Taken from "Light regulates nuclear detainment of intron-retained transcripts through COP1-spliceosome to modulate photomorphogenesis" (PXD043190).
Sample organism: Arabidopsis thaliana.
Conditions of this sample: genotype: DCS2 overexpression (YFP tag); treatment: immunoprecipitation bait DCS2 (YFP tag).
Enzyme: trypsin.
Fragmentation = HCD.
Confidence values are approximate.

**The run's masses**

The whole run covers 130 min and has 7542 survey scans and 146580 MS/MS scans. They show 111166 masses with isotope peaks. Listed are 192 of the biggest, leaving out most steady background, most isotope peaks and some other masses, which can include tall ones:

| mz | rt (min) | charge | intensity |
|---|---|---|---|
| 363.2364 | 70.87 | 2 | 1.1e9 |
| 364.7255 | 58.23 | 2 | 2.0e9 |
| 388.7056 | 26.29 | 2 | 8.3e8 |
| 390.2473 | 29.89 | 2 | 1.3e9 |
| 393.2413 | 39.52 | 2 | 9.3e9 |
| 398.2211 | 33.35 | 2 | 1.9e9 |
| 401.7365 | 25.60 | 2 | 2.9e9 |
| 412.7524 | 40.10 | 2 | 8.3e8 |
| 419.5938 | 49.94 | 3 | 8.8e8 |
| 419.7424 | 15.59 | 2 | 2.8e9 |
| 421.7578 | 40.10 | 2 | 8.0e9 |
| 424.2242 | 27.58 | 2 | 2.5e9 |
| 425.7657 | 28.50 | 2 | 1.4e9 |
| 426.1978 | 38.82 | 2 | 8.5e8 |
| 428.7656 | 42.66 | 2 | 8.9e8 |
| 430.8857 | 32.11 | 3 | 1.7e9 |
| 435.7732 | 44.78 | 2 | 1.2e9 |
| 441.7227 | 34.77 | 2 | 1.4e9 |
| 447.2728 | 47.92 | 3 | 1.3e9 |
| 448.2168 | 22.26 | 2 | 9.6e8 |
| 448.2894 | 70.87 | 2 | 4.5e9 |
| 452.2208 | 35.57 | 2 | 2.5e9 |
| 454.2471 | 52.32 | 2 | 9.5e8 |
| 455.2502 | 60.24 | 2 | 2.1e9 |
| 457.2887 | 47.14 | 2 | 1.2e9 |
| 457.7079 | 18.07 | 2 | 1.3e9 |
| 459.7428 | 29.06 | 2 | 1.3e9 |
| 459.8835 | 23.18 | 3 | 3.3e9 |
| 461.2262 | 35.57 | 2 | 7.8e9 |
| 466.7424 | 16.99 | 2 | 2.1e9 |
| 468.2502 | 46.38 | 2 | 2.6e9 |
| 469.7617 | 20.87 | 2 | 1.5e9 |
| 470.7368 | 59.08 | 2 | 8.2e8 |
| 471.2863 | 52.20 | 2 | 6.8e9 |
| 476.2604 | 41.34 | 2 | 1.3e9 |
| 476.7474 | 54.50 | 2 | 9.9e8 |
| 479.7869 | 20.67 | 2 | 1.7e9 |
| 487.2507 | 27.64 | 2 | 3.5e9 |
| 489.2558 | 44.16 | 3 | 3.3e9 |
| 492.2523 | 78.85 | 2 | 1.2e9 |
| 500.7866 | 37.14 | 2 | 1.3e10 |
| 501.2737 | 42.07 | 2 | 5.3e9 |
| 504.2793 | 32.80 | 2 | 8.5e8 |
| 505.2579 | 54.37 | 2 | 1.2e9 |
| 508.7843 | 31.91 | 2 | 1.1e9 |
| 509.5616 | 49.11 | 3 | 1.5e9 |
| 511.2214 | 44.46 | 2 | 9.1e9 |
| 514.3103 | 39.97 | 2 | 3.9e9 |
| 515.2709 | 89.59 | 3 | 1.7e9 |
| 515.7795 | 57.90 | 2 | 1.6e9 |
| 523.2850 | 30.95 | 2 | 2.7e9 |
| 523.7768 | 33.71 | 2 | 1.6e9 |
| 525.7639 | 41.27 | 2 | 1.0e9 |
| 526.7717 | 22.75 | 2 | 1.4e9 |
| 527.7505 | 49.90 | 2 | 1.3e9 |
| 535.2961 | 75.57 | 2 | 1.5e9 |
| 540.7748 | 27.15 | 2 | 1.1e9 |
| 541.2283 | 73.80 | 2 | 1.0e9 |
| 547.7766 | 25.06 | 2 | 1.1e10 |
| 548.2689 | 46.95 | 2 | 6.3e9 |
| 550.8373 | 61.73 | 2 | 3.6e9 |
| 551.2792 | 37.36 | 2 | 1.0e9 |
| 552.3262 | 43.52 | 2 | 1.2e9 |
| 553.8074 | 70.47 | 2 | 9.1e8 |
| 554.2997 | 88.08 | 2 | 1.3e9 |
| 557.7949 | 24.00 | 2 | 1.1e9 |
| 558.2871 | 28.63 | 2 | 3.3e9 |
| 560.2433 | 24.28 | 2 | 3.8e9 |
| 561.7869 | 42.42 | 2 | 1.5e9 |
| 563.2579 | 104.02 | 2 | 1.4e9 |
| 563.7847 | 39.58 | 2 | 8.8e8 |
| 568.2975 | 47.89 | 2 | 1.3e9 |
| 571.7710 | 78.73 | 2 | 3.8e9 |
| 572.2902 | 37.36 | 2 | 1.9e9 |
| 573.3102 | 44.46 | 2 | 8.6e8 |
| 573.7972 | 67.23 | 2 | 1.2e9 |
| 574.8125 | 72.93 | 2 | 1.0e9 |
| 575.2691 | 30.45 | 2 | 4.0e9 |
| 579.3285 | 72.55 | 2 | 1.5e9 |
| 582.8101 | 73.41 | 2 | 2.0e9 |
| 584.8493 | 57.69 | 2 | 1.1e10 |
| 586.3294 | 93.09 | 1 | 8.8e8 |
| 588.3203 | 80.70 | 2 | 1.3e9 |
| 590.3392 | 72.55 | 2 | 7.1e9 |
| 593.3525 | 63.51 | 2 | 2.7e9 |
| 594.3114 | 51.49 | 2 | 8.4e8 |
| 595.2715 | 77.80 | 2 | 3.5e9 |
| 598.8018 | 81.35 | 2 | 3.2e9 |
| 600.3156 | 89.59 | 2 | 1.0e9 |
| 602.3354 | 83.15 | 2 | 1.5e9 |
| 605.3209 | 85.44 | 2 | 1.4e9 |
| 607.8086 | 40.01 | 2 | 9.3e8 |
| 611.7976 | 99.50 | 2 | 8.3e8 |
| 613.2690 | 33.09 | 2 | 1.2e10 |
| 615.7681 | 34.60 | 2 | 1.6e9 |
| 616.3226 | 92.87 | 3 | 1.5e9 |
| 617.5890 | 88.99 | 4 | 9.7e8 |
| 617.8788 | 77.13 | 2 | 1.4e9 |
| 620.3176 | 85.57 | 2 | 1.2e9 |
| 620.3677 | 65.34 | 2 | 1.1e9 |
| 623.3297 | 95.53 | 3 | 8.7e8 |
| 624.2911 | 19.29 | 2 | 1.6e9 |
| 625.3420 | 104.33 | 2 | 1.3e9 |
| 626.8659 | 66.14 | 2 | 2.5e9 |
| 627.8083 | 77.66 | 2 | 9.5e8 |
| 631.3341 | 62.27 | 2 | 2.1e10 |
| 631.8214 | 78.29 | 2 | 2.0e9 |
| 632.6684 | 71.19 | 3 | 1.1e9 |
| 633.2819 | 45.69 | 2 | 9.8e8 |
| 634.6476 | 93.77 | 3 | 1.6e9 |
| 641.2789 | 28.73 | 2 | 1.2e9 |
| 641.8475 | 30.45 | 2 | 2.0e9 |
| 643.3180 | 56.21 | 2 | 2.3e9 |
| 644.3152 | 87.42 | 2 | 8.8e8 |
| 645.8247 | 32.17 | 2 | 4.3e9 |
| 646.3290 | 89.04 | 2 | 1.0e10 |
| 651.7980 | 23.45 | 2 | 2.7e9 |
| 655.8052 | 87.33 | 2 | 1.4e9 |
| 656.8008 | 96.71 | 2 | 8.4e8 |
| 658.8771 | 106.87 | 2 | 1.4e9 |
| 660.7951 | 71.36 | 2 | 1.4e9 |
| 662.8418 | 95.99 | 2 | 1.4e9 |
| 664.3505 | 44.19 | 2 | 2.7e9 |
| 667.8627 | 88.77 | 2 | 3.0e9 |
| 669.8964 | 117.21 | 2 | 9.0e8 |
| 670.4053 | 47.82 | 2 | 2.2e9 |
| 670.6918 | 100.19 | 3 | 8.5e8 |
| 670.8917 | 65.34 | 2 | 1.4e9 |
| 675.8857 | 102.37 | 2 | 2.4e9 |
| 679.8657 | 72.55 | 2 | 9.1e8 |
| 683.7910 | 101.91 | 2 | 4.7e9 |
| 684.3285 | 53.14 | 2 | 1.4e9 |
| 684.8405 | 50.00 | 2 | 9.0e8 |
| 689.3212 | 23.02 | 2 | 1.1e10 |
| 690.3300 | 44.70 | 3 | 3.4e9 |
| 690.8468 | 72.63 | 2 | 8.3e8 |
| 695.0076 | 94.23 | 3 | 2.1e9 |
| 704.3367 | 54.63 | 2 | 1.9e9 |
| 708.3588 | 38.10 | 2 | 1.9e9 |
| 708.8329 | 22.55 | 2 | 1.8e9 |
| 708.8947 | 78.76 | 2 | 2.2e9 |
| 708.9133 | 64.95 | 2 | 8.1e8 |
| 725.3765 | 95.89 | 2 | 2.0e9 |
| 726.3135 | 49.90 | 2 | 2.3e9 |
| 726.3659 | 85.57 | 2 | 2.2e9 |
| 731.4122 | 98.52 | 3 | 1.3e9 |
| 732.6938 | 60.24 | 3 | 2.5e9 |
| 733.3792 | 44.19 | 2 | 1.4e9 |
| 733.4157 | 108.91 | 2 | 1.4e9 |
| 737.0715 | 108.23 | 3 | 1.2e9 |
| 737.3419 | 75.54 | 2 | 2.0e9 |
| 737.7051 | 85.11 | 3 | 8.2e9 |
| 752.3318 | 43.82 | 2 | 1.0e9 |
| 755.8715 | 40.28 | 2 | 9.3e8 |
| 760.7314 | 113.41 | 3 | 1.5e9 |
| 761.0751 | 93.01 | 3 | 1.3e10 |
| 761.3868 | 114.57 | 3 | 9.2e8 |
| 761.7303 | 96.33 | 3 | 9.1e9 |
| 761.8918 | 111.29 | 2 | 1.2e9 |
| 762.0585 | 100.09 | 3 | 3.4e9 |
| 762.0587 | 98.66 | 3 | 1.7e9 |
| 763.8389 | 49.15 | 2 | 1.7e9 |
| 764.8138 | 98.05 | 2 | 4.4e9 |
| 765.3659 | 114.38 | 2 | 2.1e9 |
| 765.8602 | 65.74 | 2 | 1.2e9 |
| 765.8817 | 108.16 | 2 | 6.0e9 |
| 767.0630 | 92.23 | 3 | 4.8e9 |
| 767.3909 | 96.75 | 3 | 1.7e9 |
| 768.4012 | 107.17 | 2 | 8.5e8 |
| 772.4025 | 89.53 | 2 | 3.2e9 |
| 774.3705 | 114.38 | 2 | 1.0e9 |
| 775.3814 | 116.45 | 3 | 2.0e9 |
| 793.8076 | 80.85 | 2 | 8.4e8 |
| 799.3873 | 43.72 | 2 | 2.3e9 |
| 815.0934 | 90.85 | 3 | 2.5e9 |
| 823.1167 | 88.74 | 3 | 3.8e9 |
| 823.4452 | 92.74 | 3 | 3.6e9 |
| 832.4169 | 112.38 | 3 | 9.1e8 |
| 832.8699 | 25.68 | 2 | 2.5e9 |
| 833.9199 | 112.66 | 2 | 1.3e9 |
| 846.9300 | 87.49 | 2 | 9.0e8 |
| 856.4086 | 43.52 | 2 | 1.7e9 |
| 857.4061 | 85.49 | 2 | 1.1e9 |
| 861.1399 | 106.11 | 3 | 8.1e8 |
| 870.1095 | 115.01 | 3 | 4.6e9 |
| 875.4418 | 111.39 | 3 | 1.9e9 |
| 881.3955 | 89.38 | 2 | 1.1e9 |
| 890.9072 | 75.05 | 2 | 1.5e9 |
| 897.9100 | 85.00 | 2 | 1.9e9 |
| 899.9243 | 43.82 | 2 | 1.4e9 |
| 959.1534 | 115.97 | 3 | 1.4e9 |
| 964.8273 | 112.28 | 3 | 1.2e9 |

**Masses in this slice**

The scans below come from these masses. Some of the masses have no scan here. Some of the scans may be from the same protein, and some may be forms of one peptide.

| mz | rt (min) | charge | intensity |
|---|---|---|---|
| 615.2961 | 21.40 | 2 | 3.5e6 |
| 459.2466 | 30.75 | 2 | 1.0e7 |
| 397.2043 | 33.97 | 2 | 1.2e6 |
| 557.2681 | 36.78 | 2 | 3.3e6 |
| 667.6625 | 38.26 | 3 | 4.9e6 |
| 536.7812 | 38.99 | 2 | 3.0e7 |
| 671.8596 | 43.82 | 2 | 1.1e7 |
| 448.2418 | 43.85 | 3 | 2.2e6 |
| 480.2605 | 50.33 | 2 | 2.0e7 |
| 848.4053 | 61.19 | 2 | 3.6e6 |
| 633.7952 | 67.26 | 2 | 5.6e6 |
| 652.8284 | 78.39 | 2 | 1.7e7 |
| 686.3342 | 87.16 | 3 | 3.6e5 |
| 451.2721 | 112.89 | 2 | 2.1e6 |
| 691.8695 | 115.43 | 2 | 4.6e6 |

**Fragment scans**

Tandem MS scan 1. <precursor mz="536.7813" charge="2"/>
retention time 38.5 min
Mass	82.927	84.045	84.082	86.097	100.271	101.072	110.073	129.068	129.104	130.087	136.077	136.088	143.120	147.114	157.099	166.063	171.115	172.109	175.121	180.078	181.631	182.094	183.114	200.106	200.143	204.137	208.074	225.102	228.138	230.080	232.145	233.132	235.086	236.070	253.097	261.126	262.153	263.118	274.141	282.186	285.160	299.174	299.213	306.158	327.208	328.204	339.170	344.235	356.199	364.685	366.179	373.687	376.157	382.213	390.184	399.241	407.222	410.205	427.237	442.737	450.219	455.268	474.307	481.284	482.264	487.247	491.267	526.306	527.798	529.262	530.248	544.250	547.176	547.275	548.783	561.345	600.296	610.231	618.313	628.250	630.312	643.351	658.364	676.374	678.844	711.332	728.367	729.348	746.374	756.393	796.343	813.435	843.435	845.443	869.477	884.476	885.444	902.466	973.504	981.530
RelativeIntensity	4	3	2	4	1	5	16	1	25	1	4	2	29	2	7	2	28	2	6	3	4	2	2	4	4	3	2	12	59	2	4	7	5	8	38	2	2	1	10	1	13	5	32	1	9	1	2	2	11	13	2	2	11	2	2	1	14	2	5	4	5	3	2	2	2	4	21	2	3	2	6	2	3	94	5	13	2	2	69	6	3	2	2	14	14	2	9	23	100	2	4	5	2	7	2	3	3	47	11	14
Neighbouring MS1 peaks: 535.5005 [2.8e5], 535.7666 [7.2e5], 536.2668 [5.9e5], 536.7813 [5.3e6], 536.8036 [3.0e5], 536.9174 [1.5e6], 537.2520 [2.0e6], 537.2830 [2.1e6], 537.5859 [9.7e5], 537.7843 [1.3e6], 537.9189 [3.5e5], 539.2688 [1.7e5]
Sequence: VAGVQAPSMGR - 99%
Source protein: Ribonuclease TUDOR 1 (TSN1, Q8VZG7)
Peak annotations:
175.121 y1 +R
232.145 y2 +G
450.219 y4 +SM
547.275 y5 +P
274.141 y5^2
618.313 y6 +A
746.374 y7 +Q
373.687 y7^2
845.443 y8 +V
902.466 y9 +G
973.504 y10 +A
171.115 b2 +VA
228.138 b3 +G
327.208 b4 +V
455.268 b5 +Q
526.306 b6 +A
529.262 y5-H2O
530.248 y5-NH3
600.296 y6-H2O
728.367 y7-H2O
729.348 y7-NH3
364.685 y7-H2O^2
885.444 y9-NH3
143.120 a2
200.143 a3
299.213 a4
129.068 int(AG)
129.104 int(GV-CO)
157.099 int(GV)
172.109 int(QA-CO)
200.106 int(QA)
285.160 int(GVQ)
299.174 int(VQA)
356.199 int(AGVQ)
84.045 Q-NH3 immonium
101.072 Q immonium

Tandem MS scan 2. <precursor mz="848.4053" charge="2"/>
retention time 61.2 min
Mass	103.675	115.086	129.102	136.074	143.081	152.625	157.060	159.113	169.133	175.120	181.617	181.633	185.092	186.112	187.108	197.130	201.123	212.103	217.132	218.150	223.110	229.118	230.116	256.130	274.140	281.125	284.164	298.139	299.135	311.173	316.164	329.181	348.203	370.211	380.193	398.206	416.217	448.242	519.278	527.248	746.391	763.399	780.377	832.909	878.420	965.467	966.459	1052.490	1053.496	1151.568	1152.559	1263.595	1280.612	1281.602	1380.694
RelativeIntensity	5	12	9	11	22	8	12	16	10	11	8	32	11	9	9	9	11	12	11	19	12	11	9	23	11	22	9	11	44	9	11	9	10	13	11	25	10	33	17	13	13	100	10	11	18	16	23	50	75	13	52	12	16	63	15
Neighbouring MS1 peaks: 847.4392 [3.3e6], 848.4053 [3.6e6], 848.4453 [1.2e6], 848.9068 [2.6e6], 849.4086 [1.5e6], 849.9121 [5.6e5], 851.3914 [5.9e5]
Sequence: AASSVEVSSDPFATEAK - 99%
Source protein: Ribonuclease TUDOR 1 (TSN1, Q8VZG7)
Peak annotations:
218.150 y2 +AK
448.242 y4 +TE
519.278 y5 +A
763.399 y7 +PF
878.420 y8 +D
965.467 y9 +S
1052.490 y10 +S
1151.568 y11 +V
1280.612 y12 +E
143.081 b2 +AA
230.116 b3 +S
416.217 b5 +SV
129.102 y1-H2O
201.123 y2-NH3
329.181 y3-H2O
1263.595 y12-NH3
212.103 b3-H2O
299.135 b4-H2O
398.206 b5-H2O
527.248 b6-H2O
115.086 a2
159.113 int(SV-CO)
187.108 int(SV)
229.118 int(VE)
256.130 int(SSV-H2O)
274.140 int(SSV)
316.164 int(PFA)

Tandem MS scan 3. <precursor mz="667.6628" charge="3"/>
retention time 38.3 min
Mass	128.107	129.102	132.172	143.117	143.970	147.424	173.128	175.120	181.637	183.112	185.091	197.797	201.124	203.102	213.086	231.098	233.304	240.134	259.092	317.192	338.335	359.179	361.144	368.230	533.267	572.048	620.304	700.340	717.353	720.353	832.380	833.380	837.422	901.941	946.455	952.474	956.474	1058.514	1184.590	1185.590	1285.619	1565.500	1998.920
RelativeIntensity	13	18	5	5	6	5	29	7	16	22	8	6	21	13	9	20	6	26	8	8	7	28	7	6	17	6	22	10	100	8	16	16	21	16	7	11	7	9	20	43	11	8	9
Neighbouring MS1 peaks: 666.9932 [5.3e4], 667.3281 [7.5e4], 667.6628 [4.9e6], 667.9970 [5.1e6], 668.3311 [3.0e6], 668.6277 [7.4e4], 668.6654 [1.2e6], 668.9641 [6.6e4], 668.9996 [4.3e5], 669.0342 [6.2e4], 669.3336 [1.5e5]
Sequence: no peptide assigned

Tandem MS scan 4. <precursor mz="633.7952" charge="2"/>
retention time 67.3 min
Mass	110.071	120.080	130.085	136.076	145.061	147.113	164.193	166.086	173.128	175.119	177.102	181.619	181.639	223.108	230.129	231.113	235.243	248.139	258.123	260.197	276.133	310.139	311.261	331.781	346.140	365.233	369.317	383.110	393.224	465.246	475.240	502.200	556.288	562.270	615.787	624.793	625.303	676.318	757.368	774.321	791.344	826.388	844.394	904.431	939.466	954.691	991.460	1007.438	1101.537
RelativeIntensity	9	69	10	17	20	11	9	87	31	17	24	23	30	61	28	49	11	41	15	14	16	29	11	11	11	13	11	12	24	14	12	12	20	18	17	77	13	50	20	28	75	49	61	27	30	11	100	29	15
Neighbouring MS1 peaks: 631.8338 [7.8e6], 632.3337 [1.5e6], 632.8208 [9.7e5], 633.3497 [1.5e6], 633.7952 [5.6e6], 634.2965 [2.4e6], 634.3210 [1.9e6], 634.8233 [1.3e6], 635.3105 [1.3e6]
Sequence: QFSLDNSWNR - 99%
Source protein: Ribonuclease TUDOR 1 (TSN1, Q8VZG7) (or a close relative)
Peak annotations:
175.119 y1 +R
475.240 y3 +WN
562.270 y4 +S
676.318 y5 +N
791.344 y6 +D
904.431 y7 +L
991.460 y8 +S
276.133 b2 +QF
774.321 y6-NH3
258.123 b2-H2O
346.140 b3-NH3
248.139 a2
624.793 p-H2O^2
120.080 F immonium

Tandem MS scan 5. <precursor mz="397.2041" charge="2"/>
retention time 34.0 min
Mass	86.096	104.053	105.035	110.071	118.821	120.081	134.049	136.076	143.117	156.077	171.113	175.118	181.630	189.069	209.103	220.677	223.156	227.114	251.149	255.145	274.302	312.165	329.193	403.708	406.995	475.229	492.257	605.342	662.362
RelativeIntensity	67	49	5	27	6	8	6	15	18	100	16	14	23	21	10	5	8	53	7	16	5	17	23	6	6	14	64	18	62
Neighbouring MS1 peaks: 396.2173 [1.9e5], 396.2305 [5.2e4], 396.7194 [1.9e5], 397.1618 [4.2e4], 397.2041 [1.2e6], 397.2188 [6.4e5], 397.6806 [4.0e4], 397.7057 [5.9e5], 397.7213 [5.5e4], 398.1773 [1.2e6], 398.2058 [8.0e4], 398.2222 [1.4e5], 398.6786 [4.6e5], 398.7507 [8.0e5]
Sequence: MGIYGPR - 99%
Source protein: Sedoheptulose-1,7-bisphosphatase, chloroplastic (At3g55800, P46283)
Peak annotations:
175.118 y1 +R
329.193 y3 +GP
492.257 y4 +Y
605.342 y5 +I
662.362 y6 +G
189.069 b2 +MG
255.145 y2-NH3
312.165 y3-NH3
475.229 y4-NH3
143.117 int(GI-CO)
171.113 int(GI)
86.096 L/I immonium
104.053 M immonium
136.076 Y immonium

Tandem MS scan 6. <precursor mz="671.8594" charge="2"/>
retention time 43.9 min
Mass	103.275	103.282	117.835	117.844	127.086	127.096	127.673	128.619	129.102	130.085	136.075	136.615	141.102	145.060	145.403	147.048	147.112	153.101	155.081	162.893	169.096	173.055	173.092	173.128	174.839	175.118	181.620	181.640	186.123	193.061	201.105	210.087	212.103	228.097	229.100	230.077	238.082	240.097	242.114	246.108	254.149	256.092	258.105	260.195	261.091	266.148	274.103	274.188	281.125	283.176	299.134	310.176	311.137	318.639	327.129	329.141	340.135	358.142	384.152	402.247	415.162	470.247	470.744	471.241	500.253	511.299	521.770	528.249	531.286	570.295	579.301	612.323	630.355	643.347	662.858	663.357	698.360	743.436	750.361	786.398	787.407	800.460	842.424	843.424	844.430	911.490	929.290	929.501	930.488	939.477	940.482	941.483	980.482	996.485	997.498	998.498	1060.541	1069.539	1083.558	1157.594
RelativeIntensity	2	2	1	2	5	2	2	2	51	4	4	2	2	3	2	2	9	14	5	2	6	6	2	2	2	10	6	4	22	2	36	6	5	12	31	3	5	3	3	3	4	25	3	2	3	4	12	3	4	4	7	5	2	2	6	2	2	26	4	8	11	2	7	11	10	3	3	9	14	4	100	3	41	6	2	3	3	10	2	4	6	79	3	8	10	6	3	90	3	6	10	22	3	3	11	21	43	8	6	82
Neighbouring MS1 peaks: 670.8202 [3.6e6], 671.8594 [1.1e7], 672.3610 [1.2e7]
Sequence: GKPMEGIVEQVR - 99%
Source protein: Ribonuclease TUDOR 1 (TSN1, Q8VZG7) (or a close relative)
Peak annotations:
175.118 y1 +R
274.188 y2 +V
402.247 y3 +Q
531.286 y4 +E
630.355 y5 +V
743.436 y6 +I
800.460 y7 +G
929.501 y8 +E
1060.541 y9 +M
1157.594 y10 +P
579.301 y10^2
643.347 y11^2 +K
186.123 b2 +GK
283.176 b3 +P
471.241 b9^2
1069.539 b10 +Q
911.490 y8-H2O
521.770 y9-H2O^2
570.295 y10-H2O^2
169.096 b2-NH3
266.148 b3-NH3
662.858 p-H2O^2
201.105 int(PM-CO)
229.100 int(PM)
240.097 int(EQ-H2O)
258.105 int(EQ)
261.091 int(ME)
358.142 int(PME)
415.162 int(PMEG)
528.249 int(PMEGI)
663.357 p-H2O^2 iso1

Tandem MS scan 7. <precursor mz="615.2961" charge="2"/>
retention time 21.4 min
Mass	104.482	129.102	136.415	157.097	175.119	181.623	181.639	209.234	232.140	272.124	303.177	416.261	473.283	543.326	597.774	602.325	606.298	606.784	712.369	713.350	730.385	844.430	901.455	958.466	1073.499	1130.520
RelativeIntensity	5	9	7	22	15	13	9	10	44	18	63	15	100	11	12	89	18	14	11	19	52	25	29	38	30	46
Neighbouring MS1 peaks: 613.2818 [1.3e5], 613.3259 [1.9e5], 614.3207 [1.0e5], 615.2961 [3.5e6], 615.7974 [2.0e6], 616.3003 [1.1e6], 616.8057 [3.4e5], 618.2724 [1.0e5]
Sequence: VGDGGNQEGLAGR - 99%
Source protein: Bifunctional purple acid phosphatase 26 (PAP26, Q949Y3)
Peak annotations:
175.119 y1 +R
232.140 y2 +G
303.177 y3 +A
416.261 y4 +L
473.283 y5 +G
602.325 y6 +E
730.385 y7 +Q
844.430 y8 +N
901.455 y9 +G
958.466 y10 +G
1073.499 y11 +D
1130.520 y12 +G
157.097 b2 +VG
272.124 b3 +D
712.369 y7-H2O
713.350 y7-NH3
129.102 a2
606.298 p-H2O^2
606.784 p-NH3^2

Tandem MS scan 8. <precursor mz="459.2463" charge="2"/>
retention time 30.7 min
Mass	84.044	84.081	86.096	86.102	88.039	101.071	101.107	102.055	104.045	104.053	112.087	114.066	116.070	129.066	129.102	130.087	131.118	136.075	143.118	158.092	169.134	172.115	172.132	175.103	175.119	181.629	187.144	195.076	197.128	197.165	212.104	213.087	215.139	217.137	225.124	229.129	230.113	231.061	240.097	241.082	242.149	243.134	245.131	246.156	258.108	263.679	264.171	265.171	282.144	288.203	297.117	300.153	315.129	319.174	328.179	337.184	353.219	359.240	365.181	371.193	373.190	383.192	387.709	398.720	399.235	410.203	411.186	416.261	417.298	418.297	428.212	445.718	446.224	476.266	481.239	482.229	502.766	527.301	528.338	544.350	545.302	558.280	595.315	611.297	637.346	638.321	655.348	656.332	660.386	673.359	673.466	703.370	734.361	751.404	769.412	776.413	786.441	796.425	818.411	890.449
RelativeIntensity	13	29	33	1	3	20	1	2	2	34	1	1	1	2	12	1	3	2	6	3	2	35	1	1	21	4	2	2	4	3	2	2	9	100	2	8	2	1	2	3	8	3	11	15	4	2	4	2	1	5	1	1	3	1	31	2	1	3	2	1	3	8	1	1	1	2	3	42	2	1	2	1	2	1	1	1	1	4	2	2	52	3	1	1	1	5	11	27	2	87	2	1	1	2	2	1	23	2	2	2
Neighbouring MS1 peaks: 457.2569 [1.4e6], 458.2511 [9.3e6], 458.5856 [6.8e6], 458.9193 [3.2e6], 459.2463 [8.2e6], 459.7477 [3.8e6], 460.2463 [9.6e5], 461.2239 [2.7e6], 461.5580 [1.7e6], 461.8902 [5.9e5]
Sequence: MLQEGIAR - 99%
Source protein: Ribonuclease TUDOR 1 (TSN1, Q8VZG7) (or a close relative)
Peak annotations:
175.119 y1 +R
246.156 y2 +A
359.240 y3 +I
416.261 y4 +G
545.302 y5 +E
673.359 y6 +Q
337.184 y6^2
786.441 y7 +L
245.131 b2 +ML
373.190 b3 +Q
158.092 y1-NH3
229.129 y2-NH3
399.235 y4-NH3
655.348 y6-H2O
656.332 y6-NH3
328.179 y6-H2O^2
769.412 y7-NH3
217.137 a2
230.113 int(QE-CO)
240.097 int(QE-H2O)
242.149 int(LQ)
258.108 int(QE)
282.144 int(EGI-H2O)
297.117 int(QEG-H2O)
300.153 int(EGI)
315.129 int(QEG)
371.193 int(LQE)
428.212 int(LQEG)
84.044 E-H2O immonium
86.096 L/I immonium
101.071 Q immonium
102.055 E immonium
104.053 M immonium
112.087 R-NH3 immonium

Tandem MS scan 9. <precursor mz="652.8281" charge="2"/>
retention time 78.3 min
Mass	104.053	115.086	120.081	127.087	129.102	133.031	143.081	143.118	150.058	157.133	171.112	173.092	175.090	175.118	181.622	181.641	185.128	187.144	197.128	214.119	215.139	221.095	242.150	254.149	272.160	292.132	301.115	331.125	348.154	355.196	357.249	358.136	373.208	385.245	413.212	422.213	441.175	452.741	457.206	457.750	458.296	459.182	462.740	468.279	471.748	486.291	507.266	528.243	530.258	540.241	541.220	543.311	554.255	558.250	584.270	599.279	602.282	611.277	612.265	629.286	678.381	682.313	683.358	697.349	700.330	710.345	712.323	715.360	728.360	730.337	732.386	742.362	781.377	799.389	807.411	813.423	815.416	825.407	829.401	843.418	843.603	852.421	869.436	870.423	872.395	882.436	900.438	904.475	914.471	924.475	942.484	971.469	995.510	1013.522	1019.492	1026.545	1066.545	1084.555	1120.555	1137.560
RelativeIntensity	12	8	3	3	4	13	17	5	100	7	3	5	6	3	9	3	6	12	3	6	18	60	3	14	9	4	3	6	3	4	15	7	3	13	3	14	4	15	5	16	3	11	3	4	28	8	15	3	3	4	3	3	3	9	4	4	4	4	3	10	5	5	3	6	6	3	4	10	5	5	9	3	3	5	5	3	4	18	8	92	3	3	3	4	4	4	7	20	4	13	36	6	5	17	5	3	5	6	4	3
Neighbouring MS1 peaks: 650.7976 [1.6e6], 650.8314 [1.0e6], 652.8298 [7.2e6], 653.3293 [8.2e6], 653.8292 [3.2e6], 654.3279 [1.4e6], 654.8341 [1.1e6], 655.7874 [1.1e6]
Sequence: LTGITGGDQVAAAM - 99%
Source protein: Sedoheptulose-1,7-bisphosphatase, chloroplastic (At3g55800, P46283)
Peak annotations:
150.058 y1 +M
221.095 y2 +A
292.132 y3 +A
215.139 b2 +LT
272.160 b3 +G
385.245 b4 +I
486.291 b5 +T
543.311 b6 +G
715.360 b8 +GD
843.418 b9 +Q
942.484 b10 +V
1013.522 b11 +A
1084.555 b12 +A
197.128 b2-H2O
254.149 b3-H2O
468.279 b5-H2O
697.349 b8-H2O
825.407 b9-H2O
924.475 b10-H2O
995.510 b11-H2O
1066.545 b12-H2O
187.144 a2
357.249 a4
458.296 a5
115.086 int(AA-CO)
143.081 int(AA)
143.118 int(GI-CO)
171.112 int(GI)
214.119 int(AAA)
242.150 int(VAA)
301.115 int(GDQ)
331.125 int(TGGD)
358.136 int(GGDQ)
373.208 int(TGIT)
104.053 M immonium

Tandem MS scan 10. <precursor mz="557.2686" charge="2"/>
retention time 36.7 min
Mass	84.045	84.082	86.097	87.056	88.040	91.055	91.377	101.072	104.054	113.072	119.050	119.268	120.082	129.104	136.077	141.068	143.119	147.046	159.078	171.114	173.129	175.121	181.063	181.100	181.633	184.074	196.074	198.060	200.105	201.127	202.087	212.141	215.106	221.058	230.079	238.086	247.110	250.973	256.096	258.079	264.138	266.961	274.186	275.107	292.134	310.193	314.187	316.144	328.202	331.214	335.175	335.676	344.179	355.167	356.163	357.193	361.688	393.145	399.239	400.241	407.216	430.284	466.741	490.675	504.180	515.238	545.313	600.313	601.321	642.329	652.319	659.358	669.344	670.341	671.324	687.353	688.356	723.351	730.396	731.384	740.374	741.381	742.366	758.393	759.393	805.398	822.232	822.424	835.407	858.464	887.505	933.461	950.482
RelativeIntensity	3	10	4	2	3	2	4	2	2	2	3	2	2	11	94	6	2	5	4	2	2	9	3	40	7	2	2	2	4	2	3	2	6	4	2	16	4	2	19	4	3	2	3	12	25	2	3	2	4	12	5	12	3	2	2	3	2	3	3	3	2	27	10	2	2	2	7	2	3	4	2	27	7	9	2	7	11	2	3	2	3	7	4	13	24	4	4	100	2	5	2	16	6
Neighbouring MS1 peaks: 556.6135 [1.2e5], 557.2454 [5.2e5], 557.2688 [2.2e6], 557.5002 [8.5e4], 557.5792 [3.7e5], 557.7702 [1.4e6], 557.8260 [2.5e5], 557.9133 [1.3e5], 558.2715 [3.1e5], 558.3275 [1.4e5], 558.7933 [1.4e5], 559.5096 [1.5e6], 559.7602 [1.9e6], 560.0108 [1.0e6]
Sequence: YQYNDVGVR - 99%
Source protein: Bifunctional purple acid phosphatase 26 (PAP26, Q949Y3)
Peak annotations:
175.121 y1 +R
331.214 y3 +GV
430.284 y4 +V
545.313 y5 +D
659.358 y6 +N
822.424 y7 +Y
950.482 y8 +Q
292.134 b2 +YQ
314.187 y3-NH3
642.329 y6-NH3
805.398 y7-NH3
933.461 y8-NH3
466.741 y8-H2O^2
275.107 b2-NH3
264.138 a2
202.087 int(ND-CO)
215.106 int(DV)
230.079 int(ND)
393.145 int(YND)
84.045 Q-NH3 immonium
87.056 N immonium
88.040 D immonium
101.072 Q immonium
136.077 Y immonium

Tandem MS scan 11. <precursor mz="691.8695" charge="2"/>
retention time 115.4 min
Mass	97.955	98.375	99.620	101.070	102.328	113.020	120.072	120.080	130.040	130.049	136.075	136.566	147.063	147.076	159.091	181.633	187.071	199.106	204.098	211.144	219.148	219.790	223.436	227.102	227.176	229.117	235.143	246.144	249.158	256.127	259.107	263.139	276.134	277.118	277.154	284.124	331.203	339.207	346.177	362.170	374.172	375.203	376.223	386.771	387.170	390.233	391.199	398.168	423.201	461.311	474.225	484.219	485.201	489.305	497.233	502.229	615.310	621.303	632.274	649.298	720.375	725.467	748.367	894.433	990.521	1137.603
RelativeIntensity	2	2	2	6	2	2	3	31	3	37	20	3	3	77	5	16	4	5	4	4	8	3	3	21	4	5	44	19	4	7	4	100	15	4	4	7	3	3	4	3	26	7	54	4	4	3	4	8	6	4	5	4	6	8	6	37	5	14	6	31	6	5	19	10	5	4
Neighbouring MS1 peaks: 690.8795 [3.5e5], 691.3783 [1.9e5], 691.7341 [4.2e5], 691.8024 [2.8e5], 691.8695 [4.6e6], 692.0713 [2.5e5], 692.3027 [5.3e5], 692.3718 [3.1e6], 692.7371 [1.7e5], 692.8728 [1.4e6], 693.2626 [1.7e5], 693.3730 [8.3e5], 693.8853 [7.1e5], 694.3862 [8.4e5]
Sequence: VYLLPEFQFVQ - 99%
Source protein: Ribonuclease TUDOR 1 (TSN1, Q8VZG7) (or a close relative)
Peak annotations:
147.076 y1 +Q
246.144 y2 +V
894.433 y7
263.139 b2 +VY
376.223 b3 +L
489.305 b4 +L
990.521 b8
1137.603 b9 +F
130.049 y1-NH3
229.117 y2-NH3
375.203 y3-H2O
235.143 a2
461.311 a4
199.106 int(PE-CO)
211.144 int(LP)
227.102 int(PE)
227.176 int(LL)
249.158 int(YL-CO)
259.107 int(EF-H2O)
276.134 int(FQ)
277.118 int(EF)
277.154 int(YL)
374.172 int(PEF)
423.201 int(FQF)
502.229 int(PEFQ)
649.298 int(PEFQF)
748.367 int(PEFQFV)
101.070 Q immonium
120.080 F immonium
136.075 Y immonium

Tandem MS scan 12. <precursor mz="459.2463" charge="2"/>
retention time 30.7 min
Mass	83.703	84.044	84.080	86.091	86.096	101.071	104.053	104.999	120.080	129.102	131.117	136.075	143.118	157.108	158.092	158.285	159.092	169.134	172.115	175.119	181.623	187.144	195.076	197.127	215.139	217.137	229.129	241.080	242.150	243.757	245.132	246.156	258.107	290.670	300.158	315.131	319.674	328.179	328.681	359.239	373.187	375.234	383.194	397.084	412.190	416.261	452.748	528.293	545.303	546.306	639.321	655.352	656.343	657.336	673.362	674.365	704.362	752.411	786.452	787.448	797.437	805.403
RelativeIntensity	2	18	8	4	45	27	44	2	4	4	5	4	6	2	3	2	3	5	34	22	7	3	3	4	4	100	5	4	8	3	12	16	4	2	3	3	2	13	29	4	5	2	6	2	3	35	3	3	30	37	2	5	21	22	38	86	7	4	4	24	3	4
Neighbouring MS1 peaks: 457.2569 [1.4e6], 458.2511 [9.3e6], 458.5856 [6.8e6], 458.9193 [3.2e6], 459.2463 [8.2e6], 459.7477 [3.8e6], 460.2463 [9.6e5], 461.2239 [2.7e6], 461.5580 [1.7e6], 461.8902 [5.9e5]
The same precursor as scan 8 and at about the same time. The peaks in common include scan 8's b3, y1, y2, y3, y4, y5, y6 and y7.
Sequence: MLQEGIAR - 99%
Source protein: Ribonuclease TUDOR 1 (TSN1, Q8VZG7) (or a close relative)
Peak annotations:
175.119 y1 +R
246.156 y2 +A
359.239 y3 +I
416.261 y4 +G
545.303 y5 +E
673.362 y6 +Q
786.452 y7 +L
245.132 b2 +ML
373.187 b3 +Q
157.108 y1-H2O
158.092 y1-NH3
229.129 y2-NH3
655.352 y6-H2O
328.179 y6-H2O^2
217.137 a2
242.150 int(LQ)
258.107 int(QE)
315.131 int(QEG)
84.044 E-H2O immonium
86.096 L/I immonium
101.071 Q immonium
104.053 M immonium

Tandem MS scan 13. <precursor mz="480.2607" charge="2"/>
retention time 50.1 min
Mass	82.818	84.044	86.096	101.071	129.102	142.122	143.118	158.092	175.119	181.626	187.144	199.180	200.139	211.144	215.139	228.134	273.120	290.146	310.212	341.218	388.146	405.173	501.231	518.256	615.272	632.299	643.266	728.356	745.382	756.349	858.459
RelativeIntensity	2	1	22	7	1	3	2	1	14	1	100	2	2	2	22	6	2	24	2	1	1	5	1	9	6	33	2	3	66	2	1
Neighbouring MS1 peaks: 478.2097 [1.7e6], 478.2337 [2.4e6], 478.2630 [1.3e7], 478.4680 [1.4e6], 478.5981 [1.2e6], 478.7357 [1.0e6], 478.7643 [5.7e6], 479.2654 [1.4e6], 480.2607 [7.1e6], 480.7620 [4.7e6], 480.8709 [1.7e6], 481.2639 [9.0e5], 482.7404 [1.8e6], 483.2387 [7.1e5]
Sequence: TIINLDDR - 99%
Source protein: Sedoheptulose-1,7-bisphosphatase, chloroplastic (At3g55800, P46283)
Peak annotations:
175.119 y1 +R
290.146 y2 +D
405.173 y3 +D
518.256 y4 +L
632.299 y5 +N
745.382 y6 +I
858.459 y7 +I
215.139 b2 +TI
158.092 y1-NH3
273.120 y2-NH3
388.146 y3-NH3
501.231 y4-NH3
615.272 y5-NH3
728.356 y6-NH3
310.212 b3-H2O
187.144 a2
200.139 int(IN-CO)
228.134 int(IN)
341.218 int(IIN)
86.096 L/I immonium

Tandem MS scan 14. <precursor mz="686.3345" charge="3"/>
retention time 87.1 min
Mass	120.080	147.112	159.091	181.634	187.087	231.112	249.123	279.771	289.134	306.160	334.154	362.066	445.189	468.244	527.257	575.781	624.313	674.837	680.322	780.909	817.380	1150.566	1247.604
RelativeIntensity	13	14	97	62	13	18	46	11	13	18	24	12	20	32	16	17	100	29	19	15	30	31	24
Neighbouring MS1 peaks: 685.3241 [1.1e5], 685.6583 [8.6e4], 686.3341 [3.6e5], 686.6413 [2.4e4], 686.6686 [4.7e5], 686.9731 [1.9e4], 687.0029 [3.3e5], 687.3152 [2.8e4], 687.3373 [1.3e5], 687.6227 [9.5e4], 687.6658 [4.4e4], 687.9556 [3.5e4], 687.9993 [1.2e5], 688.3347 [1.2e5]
Sequence: EFWFVTPPHVHPDASYK - 99%
Source protein: Bifunctional purple acid phosphatase 26 (PAP26, Q949Y3)
Peak annotations:
147.112 y1 +K
468.244 y4 +ASY
680.322 y6 +PD
817.380 y7 +H
527.257 y9^2 +HV
1150.566 y10 +P
575.781 y10^2
1247.604 y11 +P
624.313 y11^2
674.837 y12^2 +T
445.189 b3-H2O
249.123 a2
306.160 int(FW-CO)
334.154 int(FW)
120.080 F immonium
159.091 W immonium

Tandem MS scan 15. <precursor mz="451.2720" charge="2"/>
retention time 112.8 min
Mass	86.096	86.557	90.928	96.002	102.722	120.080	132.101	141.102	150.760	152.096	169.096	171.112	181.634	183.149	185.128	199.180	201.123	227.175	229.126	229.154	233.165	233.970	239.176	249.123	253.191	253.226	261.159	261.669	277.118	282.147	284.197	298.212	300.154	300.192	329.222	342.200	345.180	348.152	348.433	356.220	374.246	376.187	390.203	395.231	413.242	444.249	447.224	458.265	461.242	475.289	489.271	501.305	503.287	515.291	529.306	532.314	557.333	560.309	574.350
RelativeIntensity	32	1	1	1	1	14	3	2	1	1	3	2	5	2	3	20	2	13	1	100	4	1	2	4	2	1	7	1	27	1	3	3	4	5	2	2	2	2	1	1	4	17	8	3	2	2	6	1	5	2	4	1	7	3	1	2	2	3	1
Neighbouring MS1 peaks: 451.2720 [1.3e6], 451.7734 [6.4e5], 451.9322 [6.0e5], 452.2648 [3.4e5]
Sequence: LLFEVAPL - 98%
Source protein: Sedoheptulose-1,7-bisphosphatase, chloroplastic (At3g55800, P46283)
Peak annotations:
132.101 y1 +L
229.154 y2 +P
300.192 y3 +A
227.175 b2 +LL
374.246 b3 +F
503.287 b4 +E
199.180 a2
475.289 a4
141.102 int(AP-CO)
169.096 int(AP)
171.112 int(VA)
233.165 int(LF-CO)
249.123 int(FE-CO)
261.159 int(LF)
277.118 int(FE)
282.147 int(EVA-H2O)
300.154 int(EVA)
376.187 int(FEV)
390.203 int(LFE)
447.224 int(FEVA)
489.271 int(LFEV)
86.096 L/I immonium
120.080 F immonium

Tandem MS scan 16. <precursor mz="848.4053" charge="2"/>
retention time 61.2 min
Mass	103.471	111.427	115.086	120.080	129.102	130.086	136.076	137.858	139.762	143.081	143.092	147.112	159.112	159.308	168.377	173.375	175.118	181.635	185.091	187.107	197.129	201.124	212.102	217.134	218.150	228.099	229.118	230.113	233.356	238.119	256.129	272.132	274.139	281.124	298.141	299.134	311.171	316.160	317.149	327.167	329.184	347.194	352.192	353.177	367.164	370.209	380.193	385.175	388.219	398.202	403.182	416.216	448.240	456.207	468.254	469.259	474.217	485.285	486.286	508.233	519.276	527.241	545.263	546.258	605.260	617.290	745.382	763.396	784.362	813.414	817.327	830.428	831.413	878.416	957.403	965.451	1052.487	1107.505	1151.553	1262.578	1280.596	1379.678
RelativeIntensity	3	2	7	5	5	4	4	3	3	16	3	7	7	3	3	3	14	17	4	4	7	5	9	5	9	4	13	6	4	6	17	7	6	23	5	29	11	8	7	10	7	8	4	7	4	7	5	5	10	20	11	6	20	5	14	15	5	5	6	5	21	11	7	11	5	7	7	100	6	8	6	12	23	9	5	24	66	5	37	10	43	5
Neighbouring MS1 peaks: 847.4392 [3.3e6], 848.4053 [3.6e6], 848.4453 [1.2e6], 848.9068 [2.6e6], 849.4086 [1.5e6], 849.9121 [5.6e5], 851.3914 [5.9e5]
Same precursor as scan 2 and at about the same time. Shared peaks include that scan's y4, y5, y7, y8, y9, y10, y11 and y12.
Sequence: AASSVEVSSDPFATEAK - 99%
Source protein: Ribonuclease TUDOR 1 (TSN1, Q8VZG7)
Peak annotations:
147.112 y1 +K
218.150 y2 +A
347.194 y3 +E
448.240 y4 +T
519.276 y5 +A
763.396 y7 +PF
878.416 y8 +D
965.451 y9 +S
1052.487 y10 +S
1151.553 y11 +V
1280.596 y12 +E
1379.678 y13 +V
143.081 b2 +AA
230.113 b3 +S
317.149 b4 +S
416.216 b5 +V
545.263 b6 +E
129.102 y1-H2O
130.086 y1-NH3
201.124 y2-NH3
329.184 y3-H2O
745.382 y7-H2O
1262.578 y12-H2O
212.102 b3-H2O
299.134 b4-H2O
398.202 b5-H2O
527.241 b6-H2O
115.086 a2
388.219 a5
159.112 int(SV-CO)
187.107 int(SV)
229.118 int(VE)
256.129 int(SSV-H2O)
274.139 int(SSV)
403.182 int(SSVE)
546.258 int(PFATE)
617.290 int(PFATEA)
120.080 F immonium

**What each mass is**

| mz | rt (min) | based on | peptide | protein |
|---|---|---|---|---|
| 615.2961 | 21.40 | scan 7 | VGDGGNQEGLAGR | PAP26 |
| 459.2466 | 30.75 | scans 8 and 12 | MLQEGIAR | TSN1 (or a close relative) |
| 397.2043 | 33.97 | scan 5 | MGIYGPR | At3g55800 |
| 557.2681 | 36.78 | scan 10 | YQYNDVGVR | PAP26 |
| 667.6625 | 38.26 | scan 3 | no label | - |
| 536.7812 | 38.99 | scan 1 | VAGVQAPSMGR | TSN1 |
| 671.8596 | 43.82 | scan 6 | GKPMEGIVEQVR | TSN1 (or a close relative) |
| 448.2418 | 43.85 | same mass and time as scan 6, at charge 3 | GKPMEGIVEQVR | TSN1 (or a close relative) |
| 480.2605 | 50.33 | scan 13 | TIINLDDR | At3g55800 |
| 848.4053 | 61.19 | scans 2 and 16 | AASSVEVSSDPFATEAK | TSN1 |
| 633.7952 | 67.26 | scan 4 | QFSLDNSWNR | TSN1 (or a close relative) |
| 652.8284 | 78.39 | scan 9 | LTGITGGDQVAAAM | At3g55800 |
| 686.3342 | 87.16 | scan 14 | EFWFVTPPHVHPDASYK | PAP26 |
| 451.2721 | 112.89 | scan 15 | LLFEVAPL | At3g55800 |
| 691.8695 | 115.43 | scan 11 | VYLLPEFQFVQ | TSN1 (or a close relative) |

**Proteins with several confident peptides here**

- Scans 1, 2, 4, 6, 8, 11, 12 and 16: 6 peptides of Ribonuclease TUDOR 1 (TSN1, Q8VZG7). These scans cover residues 185-196, 203-213, 216-226, 263-279, 792-801 and 927-934 of its 991 residues. 4 of the peptides could also come from a close relative.
- Scans 5, 9, 13 and 15: 4 peptides of Sedoheptulose-1,7-bisphosphatase, chloroplastic (At3g55800, P46283). These scans cover residues 203-222, 324-331 and 353-360 of its 393 residues.
- Scans 7, 10 and 14: 3 peptides of Bifunctional purple acid phosphatase 26 (PAP26, Q949Y3). These scans cover residues 140-156, 196-204 and 385-397 of its 475 residues.